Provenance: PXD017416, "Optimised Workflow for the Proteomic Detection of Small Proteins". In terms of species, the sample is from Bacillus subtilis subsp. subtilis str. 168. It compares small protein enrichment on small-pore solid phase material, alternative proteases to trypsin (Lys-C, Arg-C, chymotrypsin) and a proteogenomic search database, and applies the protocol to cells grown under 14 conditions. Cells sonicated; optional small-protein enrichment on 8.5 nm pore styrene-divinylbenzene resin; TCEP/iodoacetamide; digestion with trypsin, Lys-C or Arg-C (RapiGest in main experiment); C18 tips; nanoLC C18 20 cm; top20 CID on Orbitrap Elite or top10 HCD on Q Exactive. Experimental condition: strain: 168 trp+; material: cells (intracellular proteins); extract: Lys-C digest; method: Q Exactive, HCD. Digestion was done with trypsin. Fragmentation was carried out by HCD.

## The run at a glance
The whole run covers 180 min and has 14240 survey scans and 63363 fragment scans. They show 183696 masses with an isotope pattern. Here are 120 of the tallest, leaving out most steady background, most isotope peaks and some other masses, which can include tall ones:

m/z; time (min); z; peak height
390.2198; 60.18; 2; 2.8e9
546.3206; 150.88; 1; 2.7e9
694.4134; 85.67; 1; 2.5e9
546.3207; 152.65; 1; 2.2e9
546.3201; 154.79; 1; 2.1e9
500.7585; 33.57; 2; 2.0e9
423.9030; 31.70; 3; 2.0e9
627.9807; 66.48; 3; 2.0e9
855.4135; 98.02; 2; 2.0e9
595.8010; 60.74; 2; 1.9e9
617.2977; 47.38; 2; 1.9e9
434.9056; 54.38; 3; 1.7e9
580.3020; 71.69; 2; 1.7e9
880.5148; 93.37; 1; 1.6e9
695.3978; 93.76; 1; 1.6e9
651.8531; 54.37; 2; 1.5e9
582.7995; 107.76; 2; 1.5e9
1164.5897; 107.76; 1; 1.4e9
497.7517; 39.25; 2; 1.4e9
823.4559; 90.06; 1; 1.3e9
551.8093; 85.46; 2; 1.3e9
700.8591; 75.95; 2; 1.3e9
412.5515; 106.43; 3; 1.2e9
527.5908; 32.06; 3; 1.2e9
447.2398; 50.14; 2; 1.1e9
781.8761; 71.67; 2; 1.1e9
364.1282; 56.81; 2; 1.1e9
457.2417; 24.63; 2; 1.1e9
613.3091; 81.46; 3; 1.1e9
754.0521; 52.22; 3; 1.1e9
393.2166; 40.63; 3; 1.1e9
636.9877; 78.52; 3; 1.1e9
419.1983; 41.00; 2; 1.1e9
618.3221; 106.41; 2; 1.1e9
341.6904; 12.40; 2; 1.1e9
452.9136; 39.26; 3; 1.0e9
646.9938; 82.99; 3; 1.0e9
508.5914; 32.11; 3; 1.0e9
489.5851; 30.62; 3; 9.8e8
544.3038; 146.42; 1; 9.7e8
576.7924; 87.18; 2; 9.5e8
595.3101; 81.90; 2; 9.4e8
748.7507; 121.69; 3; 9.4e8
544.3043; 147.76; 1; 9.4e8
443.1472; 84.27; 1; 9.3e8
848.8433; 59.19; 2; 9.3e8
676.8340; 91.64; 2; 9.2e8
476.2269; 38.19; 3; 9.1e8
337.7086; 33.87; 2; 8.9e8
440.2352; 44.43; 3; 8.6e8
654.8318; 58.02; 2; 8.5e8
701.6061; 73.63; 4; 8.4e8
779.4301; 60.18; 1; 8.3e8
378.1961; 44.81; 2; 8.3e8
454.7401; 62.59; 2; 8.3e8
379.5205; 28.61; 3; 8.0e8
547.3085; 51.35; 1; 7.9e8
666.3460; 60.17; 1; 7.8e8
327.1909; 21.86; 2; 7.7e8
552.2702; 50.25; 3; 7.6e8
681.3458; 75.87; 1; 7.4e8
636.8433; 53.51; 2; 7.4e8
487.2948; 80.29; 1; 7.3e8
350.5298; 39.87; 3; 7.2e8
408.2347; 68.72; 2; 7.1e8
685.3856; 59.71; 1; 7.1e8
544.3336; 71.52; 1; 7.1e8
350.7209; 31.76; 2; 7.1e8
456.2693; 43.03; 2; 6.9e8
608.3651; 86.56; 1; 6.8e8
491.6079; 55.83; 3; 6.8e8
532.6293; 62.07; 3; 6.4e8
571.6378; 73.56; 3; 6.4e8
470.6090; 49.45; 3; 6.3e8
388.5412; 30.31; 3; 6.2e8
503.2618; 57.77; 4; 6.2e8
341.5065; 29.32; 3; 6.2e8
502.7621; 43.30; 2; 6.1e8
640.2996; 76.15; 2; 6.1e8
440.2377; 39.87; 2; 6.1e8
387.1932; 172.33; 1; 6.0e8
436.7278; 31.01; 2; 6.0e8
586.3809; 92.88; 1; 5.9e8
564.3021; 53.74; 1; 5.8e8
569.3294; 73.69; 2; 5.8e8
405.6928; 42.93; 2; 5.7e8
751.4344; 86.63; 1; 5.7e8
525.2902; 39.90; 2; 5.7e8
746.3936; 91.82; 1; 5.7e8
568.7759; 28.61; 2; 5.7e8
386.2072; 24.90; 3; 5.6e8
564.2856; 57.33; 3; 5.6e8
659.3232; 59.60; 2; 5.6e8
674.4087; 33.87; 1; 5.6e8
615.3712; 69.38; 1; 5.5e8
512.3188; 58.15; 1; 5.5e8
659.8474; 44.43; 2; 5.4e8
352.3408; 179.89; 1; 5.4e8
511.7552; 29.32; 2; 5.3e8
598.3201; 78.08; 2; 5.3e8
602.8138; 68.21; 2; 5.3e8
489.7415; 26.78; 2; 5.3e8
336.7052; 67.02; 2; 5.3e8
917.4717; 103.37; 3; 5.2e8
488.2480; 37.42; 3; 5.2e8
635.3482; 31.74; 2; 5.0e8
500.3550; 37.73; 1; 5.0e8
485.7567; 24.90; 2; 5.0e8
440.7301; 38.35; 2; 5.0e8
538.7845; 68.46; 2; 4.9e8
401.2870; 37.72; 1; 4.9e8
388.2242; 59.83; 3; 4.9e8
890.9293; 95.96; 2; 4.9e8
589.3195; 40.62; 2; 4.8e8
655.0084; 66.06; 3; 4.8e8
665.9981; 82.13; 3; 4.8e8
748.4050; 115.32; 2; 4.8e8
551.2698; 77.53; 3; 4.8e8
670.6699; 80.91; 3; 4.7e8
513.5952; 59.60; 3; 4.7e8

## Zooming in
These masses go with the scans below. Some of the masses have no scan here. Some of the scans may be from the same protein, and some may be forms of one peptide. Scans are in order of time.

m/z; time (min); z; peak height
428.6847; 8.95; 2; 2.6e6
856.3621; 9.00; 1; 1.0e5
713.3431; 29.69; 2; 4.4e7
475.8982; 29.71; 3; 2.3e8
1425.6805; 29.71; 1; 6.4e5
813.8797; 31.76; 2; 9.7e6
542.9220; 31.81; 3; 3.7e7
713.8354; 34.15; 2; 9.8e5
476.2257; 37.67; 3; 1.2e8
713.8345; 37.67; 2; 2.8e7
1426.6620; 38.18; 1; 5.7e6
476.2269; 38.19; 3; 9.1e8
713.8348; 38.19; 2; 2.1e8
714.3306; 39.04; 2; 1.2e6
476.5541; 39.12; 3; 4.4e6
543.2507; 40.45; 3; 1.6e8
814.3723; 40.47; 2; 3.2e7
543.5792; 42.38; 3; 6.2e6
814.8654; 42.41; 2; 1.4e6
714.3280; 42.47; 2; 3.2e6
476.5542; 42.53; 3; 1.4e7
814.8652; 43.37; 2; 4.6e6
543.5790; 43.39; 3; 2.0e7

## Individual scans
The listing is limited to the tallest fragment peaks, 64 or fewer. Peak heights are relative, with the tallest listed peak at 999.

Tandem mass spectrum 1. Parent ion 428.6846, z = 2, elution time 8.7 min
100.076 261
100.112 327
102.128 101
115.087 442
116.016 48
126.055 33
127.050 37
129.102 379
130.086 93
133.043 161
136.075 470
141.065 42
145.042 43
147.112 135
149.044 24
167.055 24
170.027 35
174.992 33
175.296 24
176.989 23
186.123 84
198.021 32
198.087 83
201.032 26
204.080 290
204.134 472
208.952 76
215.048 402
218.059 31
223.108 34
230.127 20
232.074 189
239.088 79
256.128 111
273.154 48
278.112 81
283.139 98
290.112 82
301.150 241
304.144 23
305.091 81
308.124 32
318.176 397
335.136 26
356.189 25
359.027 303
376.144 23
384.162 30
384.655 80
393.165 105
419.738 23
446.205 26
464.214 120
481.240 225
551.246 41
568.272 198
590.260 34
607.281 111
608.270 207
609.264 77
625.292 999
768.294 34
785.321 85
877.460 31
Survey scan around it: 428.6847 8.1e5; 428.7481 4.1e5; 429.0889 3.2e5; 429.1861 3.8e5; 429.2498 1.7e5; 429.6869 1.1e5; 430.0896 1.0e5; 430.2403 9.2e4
Call: AC[Carbamidomethyl]GSYNGK
P(correct): 99%
Source protein: Large ribosomal subunit protein bL32 (rpmF, O34687)
Explained peaks: 147.11 y1, 204.13 y2, 318.18 y3, 481.24 y4, 568.27 y5, 625.29 y6, 785.32 y7, 393.17 y7^2, 232.07 b2, 129.10 y1-H2O, 130.09 y1-NH3, 186.12 y2-H2O, 301.15 y3-NH3, 464.21 y4-NH3, 551.25 y5-NH3, 607.28 y6-H2O, 608.27 y6-NH3, 304.14 y6-H2O^2, 768.29 y7-NH3, 384.16 y7-H2O^2, 384.66 y7-NH3^2, 204.08 a2, 218.06 internal C[Carbamidomethyl]G, 278.11 internal YN, 290.11 internal GSY-H2O, 305.09 internal C[Carbamidomethyl]GS, 308.12 internal GSY, 335.14 internal YNG, 133.04 C(cam) immonium, 136.08 Y immonium

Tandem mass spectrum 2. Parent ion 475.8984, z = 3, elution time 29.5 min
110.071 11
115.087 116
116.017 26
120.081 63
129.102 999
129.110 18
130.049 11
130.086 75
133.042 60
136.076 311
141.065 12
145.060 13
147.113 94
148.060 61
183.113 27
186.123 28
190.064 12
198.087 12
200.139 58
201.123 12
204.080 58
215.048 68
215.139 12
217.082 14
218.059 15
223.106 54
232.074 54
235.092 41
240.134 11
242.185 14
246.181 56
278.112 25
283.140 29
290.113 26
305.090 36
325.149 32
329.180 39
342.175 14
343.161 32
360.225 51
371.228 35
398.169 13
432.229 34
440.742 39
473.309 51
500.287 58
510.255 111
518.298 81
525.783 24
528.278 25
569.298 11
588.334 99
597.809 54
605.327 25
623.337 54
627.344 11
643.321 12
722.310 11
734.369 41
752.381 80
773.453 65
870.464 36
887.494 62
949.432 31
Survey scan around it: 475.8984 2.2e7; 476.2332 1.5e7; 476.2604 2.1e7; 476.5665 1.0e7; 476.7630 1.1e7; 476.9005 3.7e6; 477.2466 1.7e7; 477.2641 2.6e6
Compared with scan 1, this peptide measures about 569.32 Da heavier. Shared peaks include that scan's b2 and y1. Shifted by that mass: that scan's y2 to 773.45 (y7 here), y3 to 887.49 (y8 here).
Call: AC[Carbamidomethyl]GSYNGKDINVK
P(correct): 99%
Source protein: Large ribosomal subunit protein bL32 (rpmF, O34687)
Explained peaks: 147.11 y1, 246.18 y2, 360.23 y3, 473.31 y4, 588.33 y5, 773.45 y7, 887.49 y8, 525.78 y9^2, 569.30 y10^2, 597.81 y11^2, 232.07 b2, 129.10 y1-H2O, 130.09 y1-NH3, 870.46 y8-NH3, 204.08 a2, 305.09 internal C[Carbamidomethyl]GS, 343.16 internal DIN, 133.04 C(cam) immonium, 136.08 Y immonium

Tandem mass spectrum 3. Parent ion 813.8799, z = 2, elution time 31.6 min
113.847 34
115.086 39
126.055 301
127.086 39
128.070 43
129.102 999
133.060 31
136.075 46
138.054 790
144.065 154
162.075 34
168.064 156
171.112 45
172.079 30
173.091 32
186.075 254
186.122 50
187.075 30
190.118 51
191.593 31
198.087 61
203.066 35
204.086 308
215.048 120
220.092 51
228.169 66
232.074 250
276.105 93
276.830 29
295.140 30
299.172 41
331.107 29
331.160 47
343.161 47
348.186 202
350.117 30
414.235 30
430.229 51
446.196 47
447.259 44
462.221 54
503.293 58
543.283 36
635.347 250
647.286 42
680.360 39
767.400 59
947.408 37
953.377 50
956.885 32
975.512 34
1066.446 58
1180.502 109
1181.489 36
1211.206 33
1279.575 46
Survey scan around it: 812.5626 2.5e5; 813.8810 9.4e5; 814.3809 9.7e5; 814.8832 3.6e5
Relative to scan 2, this peptide measures about 201.07 Da heavier. Shared peaks include scan 2's b2. Shifted by that mass: that scan's y1 to 348.19 (y3 here), y2 to 447.26 (y4 here).
Call: AC[Carbamidomethyl]GSYNGKDINVKSN
P(correct): 99%
Source protein: Large ribosomal subunit protein bL32 (rpmF, O34687)
Explained peaks: 133.06 y1, 220.09 y2, 348.19 y3, 447.26 y4, 232.07 b2, 953.38 b9, 1066.45 b10, 1180.50 b11, 1279.58 b12, 203.07 y2-NH3, 331.16 y3-NH3, 430.23 y4-NH3, 543.28 y5-H2O, 136.08 Y immonium

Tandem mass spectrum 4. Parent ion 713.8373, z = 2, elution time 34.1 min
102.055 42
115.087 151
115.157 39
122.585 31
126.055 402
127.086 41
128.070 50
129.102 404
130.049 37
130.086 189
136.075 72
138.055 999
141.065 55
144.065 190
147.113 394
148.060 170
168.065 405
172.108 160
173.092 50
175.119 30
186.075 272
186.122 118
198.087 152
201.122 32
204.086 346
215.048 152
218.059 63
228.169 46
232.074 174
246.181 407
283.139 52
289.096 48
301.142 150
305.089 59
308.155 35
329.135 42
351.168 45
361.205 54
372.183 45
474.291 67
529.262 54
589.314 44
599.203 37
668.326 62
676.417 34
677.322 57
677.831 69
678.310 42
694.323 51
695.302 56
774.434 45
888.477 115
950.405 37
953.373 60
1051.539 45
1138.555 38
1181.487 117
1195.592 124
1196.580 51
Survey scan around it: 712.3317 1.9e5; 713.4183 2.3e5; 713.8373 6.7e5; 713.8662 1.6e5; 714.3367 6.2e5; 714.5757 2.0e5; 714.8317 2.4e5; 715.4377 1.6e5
Compared with scan 2, this peptide measures about 0.99 Da heavier. Shared peaks include that scan's b2, y1 and y2. Shifted by that mass: that scan's y3 to 361.21, y4 to 474.29, y5 to 589.31, y7 to 774.43, y8 to 888.48.
Call: AC[Carbamidomethyl]GSYNGKDIN[Deamidated]VK
P(correct): 99%
Source protein: Large ribosomal subunit protein bL32 (rpmF, O34687)
Explained peaks: 147.11 y1, 246.18 y2, 361.21 y3, 474.29 y4, 589.31 y5, 774.43 y7, 888.48 y8, 1051.54 y9, 1195.59 y11, 678.31 y12^2, 232.07 b2, 289.10 b3, 953.37 b9, 1181.49 b11, 129.10 y1-H2O, 130.09 y1-NH3, 228.17 y2-H2O, 305.09 internal C[Carbamidomethyl]GS, 136.08 Y immonium

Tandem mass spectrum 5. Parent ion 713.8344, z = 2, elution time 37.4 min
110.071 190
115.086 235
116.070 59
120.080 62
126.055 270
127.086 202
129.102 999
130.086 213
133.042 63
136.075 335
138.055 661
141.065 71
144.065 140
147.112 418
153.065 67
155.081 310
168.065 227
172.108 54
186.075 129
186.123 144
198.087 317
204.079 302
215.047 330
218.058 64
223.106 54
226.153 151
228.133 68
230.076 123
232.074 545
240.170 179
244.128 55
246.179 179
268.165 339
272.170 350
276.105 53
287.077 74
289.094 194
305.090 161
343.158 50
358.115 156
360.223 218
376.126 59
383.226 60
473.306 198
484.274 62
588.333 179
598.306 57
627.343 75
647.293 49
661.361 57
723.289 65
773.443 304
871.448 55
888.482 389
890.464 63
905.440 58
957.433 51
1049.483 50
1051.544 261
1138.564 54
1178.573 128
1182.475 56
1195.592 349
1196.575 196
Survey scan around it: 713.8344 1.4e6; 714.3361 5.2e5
The same precursor as scan 4, but 3 min later. A modification may sit on another residue here, which would move the fragments between the two sites. Shared peaks include that scan's b2, b3, y1, y2, y8, y9 and y11.
Call: AC[Carbamidomethyl]GSYN[Deamidated]GKDINVK
P(correct): 98%
Source protein: Large ribosomal subunit protein bL32 (rpmF, O34687)
Explained peaks: 147.11 y1, 246.18 y2, 360.22 y3, 473.31 y4, 588.33 y5, 773.44 y7, 888.48 y8, 1051.54 y9, 1138.56 y10, 1195.59 y11, 598.31 y11^2, 232.07 b2, 289.09 b3, 376.13 b4, 129.10 y1-H2O, 130.09 y1-NH3, 871.45 y8-NH3, 1178.57 y11-NH3, 358.12 b4-H2O, 204.08 a2, 287.08 internal C[Carbamidomethyl]GS-H2O, 305.09 internal C[Carbamidomethyl]GS, 343.16 internal DIN, 133.04 C(cam) immonium, 136.08 Y immonium

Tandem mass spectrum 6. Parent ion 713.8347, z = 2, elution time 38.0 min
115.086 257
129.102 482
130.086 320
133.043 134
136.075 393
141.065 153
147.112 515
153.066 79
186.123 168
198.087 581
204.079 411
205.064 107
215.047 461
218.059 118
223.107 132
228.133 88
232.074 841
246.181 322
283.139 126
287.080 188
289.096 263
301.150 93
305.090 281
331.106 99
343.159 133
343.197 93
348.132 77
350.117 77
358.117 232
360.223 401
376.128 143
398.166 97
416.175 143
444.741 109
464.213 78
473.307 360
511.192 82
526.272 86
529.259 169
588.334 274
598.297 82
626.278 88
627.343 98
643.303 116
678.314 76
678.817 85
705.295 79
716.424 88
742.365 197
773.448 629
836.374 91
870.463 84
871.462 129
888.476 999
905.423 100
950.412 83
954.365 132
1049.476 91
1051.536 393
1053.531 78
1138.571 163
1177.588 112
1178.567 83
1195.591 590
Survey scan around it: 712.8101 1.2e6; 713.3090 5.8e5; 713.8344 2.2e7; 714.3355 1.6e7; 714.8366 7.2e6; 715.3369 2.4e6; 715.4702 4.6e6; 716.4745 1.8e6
The same precursor as scan 5. Shared peaks include scan 5's y4, y5, y7, y8, y9, y10, y11 and y11^2.
Call: AC[Carbamidomethyl]GSYN[Deamidated]GKDINVK
P(correct): 99%
Source protein: Large ribosomal subunit protein bL32 (rpmF, O34687)
Explained peaks: 147.11 y1, 246.18 y2, 360.22 y3, 473.31 y4, 588.33 y5, 716.42 y6, 773.45 y7, 888.48 y8, 444.74 y8^2, 1051.54 y9, 526.27 y9^2, 1138.57 y10, 1195.59 y11, 598.30 y11^2, 678.31 y12^2, 232.07 b2, 289.10 b3, 376.13 b4, 954.37 b9, 129.10 y1-H2O, 130.09 y1-NH3, 343.20 y3-NH3, 870.46 y8-H2O, 1177.59 y11-H2O, 1178.57 y11-NH3, 358.12 b4-H2O, 204.08 a2, 348.13 a4, 186.12 internal GK, 218.06 internal C[Carbamidomethyl]G, 228.13 internal IN, 287.08 internal C[Carbamidomethyl]GS-H2O, 301.15 internal N[Deamidated]GK, 305.09 internal C[Carbamidomethyl]GS, 343.16 internal DIN, 416.18 internal N[Deamidated]GKD, 464.21 internal YN[Deamidated]GK, 133.04 C(cam) immonium, 136.08 Y immonium, 678.82 y12^2 iso1

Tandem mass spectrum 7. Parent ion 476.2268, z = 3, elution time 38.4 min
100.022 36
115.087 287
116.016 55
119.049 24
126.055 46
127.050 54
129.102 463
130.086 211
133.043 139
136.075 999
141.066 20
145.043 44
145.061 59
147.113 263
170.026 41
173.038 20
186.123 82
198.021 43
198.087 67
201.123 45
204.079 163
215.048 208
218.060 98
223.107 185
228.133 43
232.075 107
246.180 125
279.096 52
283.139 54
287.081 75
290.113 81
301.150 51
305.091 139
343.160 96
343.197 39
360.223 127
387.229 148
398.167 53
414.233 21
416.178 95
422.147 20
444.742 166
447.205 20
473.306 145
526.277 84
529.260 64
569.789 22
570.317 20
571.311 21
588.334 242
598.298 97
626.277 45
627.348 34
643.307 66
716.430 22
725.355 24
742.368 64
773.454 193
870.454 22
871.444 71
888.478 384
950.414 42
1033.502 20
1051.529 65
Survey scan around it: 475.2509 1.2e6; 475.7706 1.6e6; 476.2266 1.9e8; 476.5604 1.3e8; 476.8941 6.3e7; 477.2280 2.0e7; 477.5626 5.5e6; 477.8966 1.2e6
Same neutral mass as scan 4, at another charge, but 4 min later. A modification may sit on another residue here, which would move the fragments between the two sites. The peaks in common include that scan's b2, y1, y2, y8 and y9.
Call: AC[Carbamidomethyl]GSYN[Deamidated]GKDINVK
P(correct): 99%
Source protein: Large ribosomal subunit protein bL32 (rpmF, O34687)
Explained peaks: 147.11 y1, 246.18 y2, 360.22 y3, 473.31 y4, 588.33 y5, 716.43 y6, 773.45 y7, 387.23 y7^2, 888.48 y8, 444.74 y8^2, 1051.53 y9, 526.28 y9^2, 569.79 y10^2, 598.30 y11^2, 232.08 b2, 129.10 y1-H2O, 130.09 y1-NH3, 343.20 y3-NH3, 570.32 y5-H2O, 571.31 y5-NH3, 871.44 y8-NH3, 204.08 a2, 127.05 internal GS-H2O, 145.06 internal GS, 186.12 internal GK, 218.06 internal C[Carbamidomethyl]G, 228.13 internal IN, 279.10 internal YN[Deamidated], 287.08 internal C[Carbamidomethyl]GS-H2O, 301.15 internal N[Deamidated]GK, 305.09 internal C[Carbamidomethyl]GS, 343.16 internal DIN, 414.23 internal GKDI, 416.18 internal N[Deamidated]GKD, 133.04 C(cam) immonium, 136.08 Y immonium

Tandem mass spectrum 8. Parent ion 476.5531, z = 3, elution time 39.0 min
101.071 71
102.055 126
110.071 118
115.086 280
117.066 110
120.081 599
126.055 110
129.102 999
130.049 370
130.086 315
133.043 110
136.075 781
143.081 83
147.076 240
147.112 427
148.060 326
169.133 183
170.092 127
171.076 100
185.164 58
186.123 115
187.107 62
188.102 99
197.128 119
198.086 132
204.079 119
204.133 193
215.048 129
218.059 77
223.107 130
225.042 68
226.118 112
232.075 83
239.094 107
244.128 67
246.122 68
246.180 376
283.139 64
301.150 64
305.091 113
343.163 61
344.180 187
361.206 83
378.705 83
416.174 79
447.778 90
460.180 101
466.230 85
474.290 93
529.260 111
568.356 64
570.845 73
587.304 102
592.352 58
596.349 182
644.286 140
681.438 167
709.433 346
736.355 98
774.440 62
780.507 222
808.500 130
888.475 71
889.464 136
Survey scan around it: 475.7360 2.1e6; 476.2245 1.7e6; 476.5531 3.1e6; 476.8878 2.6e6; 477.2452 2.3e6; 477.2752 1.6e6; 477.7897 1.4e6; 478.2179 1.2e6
Relative to scan 4, the neutral mass is about 0.98 Da heavier. The peaks in common include scan 4's b2, y1, y2, y3, y4 and y7. Shifted by that mass: scan 4's y8 to 889.46.
Call: AC[Carbamidomethyl]GSYN[Deamidated]GKDIN[Deamidated]VK
P(correct): 95%
Source protein: Large ribosomal subunit protein bL32 (rpmF, O34687)
Explained peaks: 147.11 y1, 246.18 y2, 361.21 y3, 474.29 y4, 774.44 y7, 889.46 y8, 232.08 b2, 129.10 y1-H2O, 130.09 y1-NH3, 344.18 y3-NH3, 204.08 a2, 301.15 internal N[Deamidated]GK, 305.09 internal C[Carbamidomethyl]GS, 416.17 internal N[Deamidated]GKD, 133.04 C(cam) immonium, 136.08 Y immonium

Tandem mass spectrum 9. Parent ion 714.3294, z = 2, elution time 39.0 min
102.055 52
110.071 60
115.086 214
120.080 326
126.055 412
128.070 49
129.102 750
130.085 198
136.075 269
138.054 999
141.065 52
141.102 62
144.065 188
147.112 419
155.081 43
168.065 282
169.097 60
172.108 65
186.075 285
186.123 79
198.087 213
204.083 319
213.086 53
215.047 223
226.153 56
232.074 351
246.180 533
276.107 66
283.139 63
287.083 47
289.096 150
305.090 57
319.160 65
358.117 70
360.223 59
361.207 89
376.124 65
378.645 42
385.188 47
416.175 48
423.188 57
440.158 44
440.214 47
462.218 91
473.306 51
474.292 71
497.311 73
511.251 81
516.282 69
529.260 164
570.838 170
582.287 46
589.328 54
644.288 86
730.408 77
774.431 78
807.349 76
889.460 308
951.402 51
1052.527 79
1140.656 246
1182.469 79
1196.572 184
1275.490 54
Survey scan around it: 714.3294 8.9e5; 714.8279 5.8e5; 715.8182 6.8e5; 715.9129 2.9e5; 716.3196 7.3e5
Same neutral mass as scan 8, at another charge and at about the same time. The peaks in common include that scan's b2, y1, y2, y3, y4, y7 and y8.
Call: AC[Carbamidomethyl]GSYN[Deamidated]GKDIN[Deamidated]VK
P(correct): 99%
Source protein: Large ribosomal subunit protein bL32 (rpmF, O34687)
Explained peaks: 147.11 y1, 246.18 y2, 361.21 y3, 474.29 y4, 774.43 y7, 889.46 y8, 1052.53 y9, 1196.57 y11, 232.07 b2, 289.10 b3, 376.12 b4, 1182.47 b11, 129.10 y1-H2O, 130.09 y1-NH3, 358.12 b4-H2O, 305.09 internal C[Carbamidomethyl]GS, 416.18 internal N[Deamidated]GKD, 136.08 Y immonium

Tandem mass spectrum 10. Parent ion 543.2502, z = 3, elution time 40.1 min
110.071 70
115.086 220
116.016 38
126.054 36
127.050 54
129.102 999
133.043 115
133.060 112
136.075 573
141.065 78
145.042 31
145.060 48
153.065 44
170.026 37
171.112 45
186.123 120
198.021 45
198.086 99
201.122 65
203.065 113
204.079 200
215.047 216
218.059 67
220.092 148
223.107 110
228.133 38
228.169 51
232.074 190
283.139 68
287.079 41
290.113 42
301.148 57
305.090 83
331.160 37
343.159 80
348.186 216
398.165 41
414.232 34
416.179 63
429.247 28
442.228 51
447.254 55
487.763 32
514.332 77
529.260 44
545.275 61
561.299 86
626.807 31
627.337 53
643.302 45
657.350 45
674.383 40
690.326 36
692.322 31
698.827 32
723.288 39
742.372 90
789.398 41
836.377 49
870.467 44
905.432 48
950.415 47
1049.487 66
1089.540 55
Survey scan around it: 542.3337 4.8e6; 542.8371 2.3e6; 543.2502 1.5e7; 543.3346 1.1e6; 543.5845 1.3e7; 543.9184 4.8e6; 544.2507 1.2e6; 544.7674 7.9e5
Compared with scan 3, the neutral mass is about 0.98 Da heavier. Shared peaks include scan 3's b2, y1, y2, y3 and y4.
Call: AC[Carbamidomethyl]GSYN[Deamidated]GKDINVKSN
P(correct): 99%
Source protein: Large ribosomal subunit protein bL32 (rpmF, O34687)
Explained peaks: 133.06 y1, 220.09 y2, 348.19 y3, 447.25 y4, 561.30 y5, 674.38 y6, 789.40 y7, 487.76 y9^2, 1089.54 y10, 545.28 y10^2, 626.81 y11^2, 698.83 y13^2, 232.07 b2, 203.07 y2-NH3, 331.16 y3-NH3, 429.25 y4-H2O, 657.35 y6-NH3, 690.33 y13-NH3^2, 204.08 a2, 287.08 internal C[Carbamidomethyl]GS-H2O, 301.15 internal N[Deamidated]GK, 305.09 internal C[Carbamidomethyl]GS, 343.16 internal DIN, 414.23 internal GKDI, 416.18 internal N[Deamidated]GKD, 442.23 internal DINV, 133.04 C(cam) immonium, 136.08 Y immonium

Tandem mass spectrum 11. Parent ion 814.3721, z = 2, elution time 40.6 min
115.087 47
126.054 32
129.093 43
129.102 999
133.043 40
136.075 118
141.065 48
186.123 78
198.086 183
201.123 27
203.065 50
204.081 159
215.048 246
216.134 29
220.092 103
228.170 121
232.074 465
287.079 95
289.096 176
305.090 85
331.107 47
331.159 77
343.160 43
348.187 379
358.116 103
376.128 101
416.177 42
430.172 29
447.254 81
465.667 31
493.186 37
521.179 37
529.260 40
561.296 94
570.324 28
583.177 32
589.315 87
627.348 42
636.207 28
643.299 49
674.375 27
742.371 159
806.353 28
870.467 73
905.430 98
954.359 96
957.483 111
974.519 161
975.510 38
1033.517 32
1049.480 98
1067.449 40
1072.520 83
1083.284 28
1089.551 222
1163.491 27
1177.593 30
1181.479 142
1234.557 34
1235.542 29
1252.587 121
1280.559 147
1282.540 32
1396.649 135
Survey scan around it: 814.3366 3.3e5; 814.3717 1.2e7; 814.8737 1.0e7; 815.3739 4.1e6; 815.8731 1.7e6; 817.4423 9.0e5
The same neutral mass as scan 10, in a different charge state. The peaks in common include scan 10's b2, y2, y3, y4, y5, y6 and y10.
Call: AC[Carbamidomethyl]GSYN[Deamidated]GKDINVKSN
P(correct): 98%
Source protein: Large ribosomal subunit protein bL32 (rpmF, O34687)
Explained peaks: 220.09 y2, 348.19 y3, 447.25 y4, 561.30 y5, 674.38 y6, 974.52 y9, 1089.55 y10, 1396.65 y13, 232.07 b2, 289.10 b3, 376.13 b4, 954.36 b9, 1067.45 b10, 1181.48 b11, 1280.56 b12, 203.07 y2-NH3, 331.16 y3-NH3, 1072.52 y10-NH3, 358.12 b4-H2O, 521.18 b5-H2O, 636.21 b6-H2O, 204.08 a2, 186.12 internal GK, 216.13 internal KS, 228.17 internal VK, 287.08 internal C[Carbamidomethyl]GS-H2O, 305.09 internal C[Carbamidomethyl]GS, 343.16 internal DIN, 416.18 internal N[Deamidated]GKD, 133.04 C(cam) immonium, 136.08 Y immonium

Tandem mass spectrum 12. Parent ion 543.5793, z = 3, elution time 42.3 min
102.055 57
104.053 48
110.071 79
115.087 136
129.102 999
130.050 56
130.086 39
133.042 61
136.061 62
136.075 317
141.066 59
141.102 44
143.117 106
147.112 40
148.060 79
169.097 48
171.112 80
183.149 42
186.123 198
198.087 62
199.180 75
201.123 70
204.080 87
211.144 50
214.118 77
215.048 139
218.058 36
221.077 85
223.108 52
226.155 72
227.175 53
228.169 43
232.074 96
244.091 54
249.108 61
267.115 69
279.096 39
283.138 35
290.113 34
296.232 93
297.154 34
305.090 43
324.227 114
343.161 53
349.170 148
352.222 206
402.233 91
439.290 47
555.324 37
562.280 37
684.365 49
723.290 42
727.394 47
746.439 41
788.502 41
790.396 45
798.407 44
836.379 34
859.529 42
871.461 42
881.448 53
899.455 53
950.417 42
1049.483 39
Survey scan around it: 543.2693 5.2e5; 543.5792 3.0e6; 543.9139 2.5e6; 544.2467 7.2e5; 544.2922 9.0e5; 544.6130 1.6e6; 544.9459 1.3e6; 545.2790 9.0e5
Against scan 11, this peptide measures about 0.99 Da heavier. Recurring here: that scan's b2. Shifted by that mass: scan 11's y2 to 221.08, y3 to 349.17, y5 to 562.28.
Call: AC[Carbamidomethyl]GSYN[Deamidated]GKDINVKSN[Deamidated]
P(correct): 60%
Source protein: Large ribosomal subunit protein bL32 (rpmF, O34687), if the peptide is right
Explained peaks: 221.08 y2, 349.17 y3, 562.28 y5, 790.40 y7, 232.07 b2, 204.08 a2, 133.04 C(cam) immonium, 136.08 Y immonium

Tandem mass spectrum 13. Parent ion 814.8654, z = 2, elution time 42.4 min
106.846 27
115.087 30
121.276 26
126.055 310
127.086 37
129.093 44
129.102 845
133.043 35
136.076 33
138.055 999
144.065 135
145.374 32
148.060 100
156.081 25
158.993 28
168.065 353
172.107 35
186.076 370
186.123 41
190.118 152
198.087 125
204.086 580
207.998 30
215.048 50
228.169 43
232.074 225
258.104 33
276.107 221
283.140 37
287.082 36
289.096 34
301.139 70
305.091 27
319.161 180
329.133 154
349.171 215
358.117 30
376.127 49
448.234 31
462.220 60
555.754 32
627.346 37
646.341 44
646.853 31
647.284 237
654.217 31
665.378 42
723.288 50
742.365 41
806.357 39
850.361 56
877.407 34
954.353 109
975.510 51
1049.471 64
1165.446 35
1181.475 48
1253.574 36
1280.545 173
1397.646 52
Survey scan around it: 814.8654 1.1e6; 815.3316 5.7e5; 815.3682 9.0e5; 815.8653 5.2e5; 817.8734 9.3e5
Relative to scan 11, the neutral mass is about 0.99 Da heavier. The peaks in common include scan 11's b2, b3, b4, b9, b11 and b12. Shifted by that mass: scan 11's y3 to 349.17, y4 to 448.23, y9 to 975.51, y13 to 1397.65.
Call: AC[Carbamidomethyl]GSYN[Deamidated]GKDINVKSN[Deamidated]
P(correct): 95%
Source protein: Large ribosomal subunit protein bL32 (rpmF, O34687)
Explained peaks: 349.17 y3, 448.23 y4, 975.51 y9, 1397.65 y13, 232.07 b2, 289.10 b3, 376.13 b4, 654.22 b6, 954.35 b9, 1181.48 b11, 1280.55 b12, 358.12 b4-H2O, 806.36 parent-NH3^2, 133.04 C(cam) immonium, 136.08 Y immonium

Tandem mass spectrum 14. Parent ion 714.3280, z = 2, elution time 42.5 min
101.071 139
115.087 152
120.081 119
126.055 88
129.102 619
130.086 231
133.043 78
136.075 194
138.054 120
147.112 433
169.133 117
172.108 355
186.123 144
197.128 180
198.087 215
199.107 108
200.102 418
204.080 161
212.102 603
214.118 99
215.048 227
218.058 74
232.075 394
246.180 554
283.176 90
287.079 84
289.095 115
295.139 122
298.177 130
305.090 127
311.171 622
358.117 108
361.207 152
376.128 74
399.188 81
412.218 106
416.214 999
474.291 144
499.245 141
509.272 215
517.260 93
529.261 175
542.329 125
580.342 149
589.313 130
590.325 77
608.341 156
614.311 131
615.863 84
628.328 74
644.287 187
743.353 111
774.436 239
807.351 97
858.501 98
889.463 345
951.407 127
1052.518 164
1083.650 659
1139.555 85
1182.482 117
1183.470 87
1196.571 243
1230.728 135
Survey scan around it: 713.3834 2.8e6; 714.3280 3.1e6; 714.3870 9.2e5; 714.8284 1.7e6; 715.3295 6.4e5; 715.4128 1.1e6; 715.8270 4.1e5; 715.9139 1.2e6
The same precursor as scan 9, but 3 min later. The peaks in common include that scan's y1, y2, y3, y4, y7, y8, y9 and y11.
Call: AC[Carbamidomethyl]GSYN[Deamidated]GKDIN[Deamidated]VK
P(correct): 98%
Source protein: Large ribosomal subunit protein bL32 (rpmF, O34687)
Explained peaks: 147.11 y1, 246.18 y2, 361.21 y3, 474.29 y4, 589.31 y5, 774.44 y7, 889.46 y8, 1052.52 y9, 1139.56 y10, 1196.57 y11, 232.08 b2, 289.10 b3, 376.13 b4, 1182.48 b11, 129.10 y1-H2O, 130.09 y1-NH3, 358.12 b4-H2O, 204.08 a2, 287.08 internal C[Carbamidomethyl]GS-H2O, 305.09 internal C[Carbamidomethyl]GS, 133.04 C(cam) immonium, 136.08 Y immonium

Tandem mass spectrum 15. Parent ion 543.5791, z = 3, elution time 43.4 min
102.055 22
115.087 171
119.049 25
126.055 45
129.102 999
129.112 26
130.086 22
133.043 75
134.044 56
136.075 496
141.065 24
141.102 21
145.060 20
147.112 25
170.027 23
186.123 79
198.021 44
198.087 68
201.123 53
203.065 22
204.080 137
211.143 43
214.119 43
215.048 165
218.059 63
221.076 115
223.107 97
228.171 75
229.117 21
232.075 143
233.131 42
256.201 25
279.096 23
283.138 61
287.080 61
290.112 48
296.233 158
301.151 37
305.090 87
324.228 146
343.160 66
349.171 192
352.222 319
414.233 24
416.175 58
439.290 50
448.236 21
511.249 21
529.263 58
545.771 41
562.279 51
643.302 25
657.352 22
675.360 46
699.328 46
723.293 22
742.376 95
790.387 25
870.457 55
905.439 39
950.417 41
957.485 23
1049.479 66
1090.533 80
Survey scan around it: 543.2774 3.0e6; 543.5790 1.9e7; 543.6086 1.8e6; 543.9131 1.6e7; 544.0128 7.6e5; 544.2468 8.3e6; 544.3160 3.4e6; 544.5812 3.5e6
The same neutral mass as scan 13, in a different charge state. Shared peaks include that scan's b2, y3 and y4.
Call: AC[Carbamidomethyl]GSYN[Deamidated]GKDINVKSN[Deamidated]
P(correct): 98%
Source protein: Large ribosomal subunit protein bL32 (rpmF, O34687)
Explained peaks: 134.04 y1, 221.08 y2, 349.17 y3, 448.24 y4, 562.28 y5, 675.36 y6, 790.39 y7, 1090.53 y10, 545.77 y10^2, 699.33 y13^2, 232.08 b2, 203.07 y2-H2O, 657.35 y6-H2O, 204.08 a2, 287.08 internal C[Carbamidomethyl]GS-H2O, 301.15 internal N[Deamidated]GK, 305.09 internal C[Carbamidomethyl]GS, 343.16 internal DIN, 414.23 internal GKDI, 416.18 internal N[Deamidated]GKD, 133.04 C(cam) immonium, 136.08 Y immonium

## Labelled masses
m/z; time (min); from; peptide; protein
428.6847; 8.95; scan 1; AC[Carbamidomethyl]GSYNGK; rpmF
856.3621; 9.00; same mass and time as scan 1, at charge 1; AC[Carbamidomethyl]GSYNGK; rpmF
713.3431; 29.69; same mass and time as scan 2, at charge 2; AC[Carbamidomethyl]GSYNGKDINVK; rpmF
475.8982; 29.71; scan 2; AC[Carbamidomethyl]GSYNGKDINVK; rpmF
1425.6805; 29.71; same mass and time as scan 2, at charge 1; AC[Carbamidomethyl]GSYNGKDINVK; rpmF
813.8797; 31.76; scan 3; AC[Carbamidomethyl]GSYNGKDINVKSN; rpmF
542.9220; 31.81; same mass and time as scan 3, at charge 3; AC[Carbamidomethyl]GSYNGKDINVKSN; rpmF
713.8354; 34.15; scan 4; AC[Carbamidomethyl]GSYNGKDIN[Deamidated]VK; rpmF
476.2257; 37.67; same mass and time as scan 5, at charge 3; AC[Carbamidomethyl]GSYN[Deamidated]GKDINVK; rpmF
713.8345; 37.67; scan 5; AC[Carbamidomethyl]GSYN[Deamidated]GKDINVK; rpmF
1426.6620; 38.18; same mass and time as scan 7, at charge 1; AC[Carbamidomethyl]GSYN[Deamidated]GKDINVK; rpmF
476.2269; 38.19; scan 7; AC[Carbamidomethyl]GSYN[Deamidated]GKDINVK; rpmF
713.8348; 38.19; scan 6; AC[Carbamidomethyl]GSYN[Deamidated]GKDINVK; rpmF
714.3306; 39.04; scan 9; AC[Carbamidomethyl]GSYN[Deamidated]GKDIN[Deamidated]VK; rpmF
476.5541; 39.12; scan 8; AC[Carbamidomethyl]GSYN[Deamidated]GKDIN[Deamidated]VK; rpmF
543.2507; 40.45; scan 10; AC[Carbamidomethyl]GSYN[Deamidated]GKDINVKSN; rpmF
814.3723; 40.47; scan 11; AC[Carbamidomethyl]GSYN[Deamidated]GKDINVKSN; rpmF
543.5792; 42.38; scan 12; AC[Carbamidomethyl]GSYN[Deamidated]GKDINVKSN[Deamidated] (uncertain); rpmF, if the peptide is right
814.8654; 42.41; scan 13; AC[Carbamidomethyl]GSYN[Deamidated]GKDINVKSN[Deamidated]; rpmF
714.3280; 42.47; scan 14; AC[Carbamidomethyl]GSYN[Deamidated]GKDIN[Deamidated]VK; rpmF
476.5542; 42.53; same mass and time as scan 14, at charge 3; AC[Carbamidomethyl]GSYN[Deamidated]GKDIN[Deamidated]VK; rpmF
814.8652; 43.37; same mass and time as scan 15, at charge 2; AC[Carbamidomethyl]GSYN[Deamidated]GKDINVKSN[Deamidated]; rpmF
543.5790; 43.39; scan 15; AC[Carbamidomethyl]GSYN[Deamidated]GKDINVKSN[Deamidated]; rpmF

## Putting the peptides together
- Scans 1, 2, 3, 4, 5, 6, 7, 8, 9, 10, 11, 13, 14 and 15: 3 peptides of Large ribosomal subunit protein bL32 (rpmF, O34687). These scans cover residues 45-59 of its 59 residues. Scan 12 may belong here too.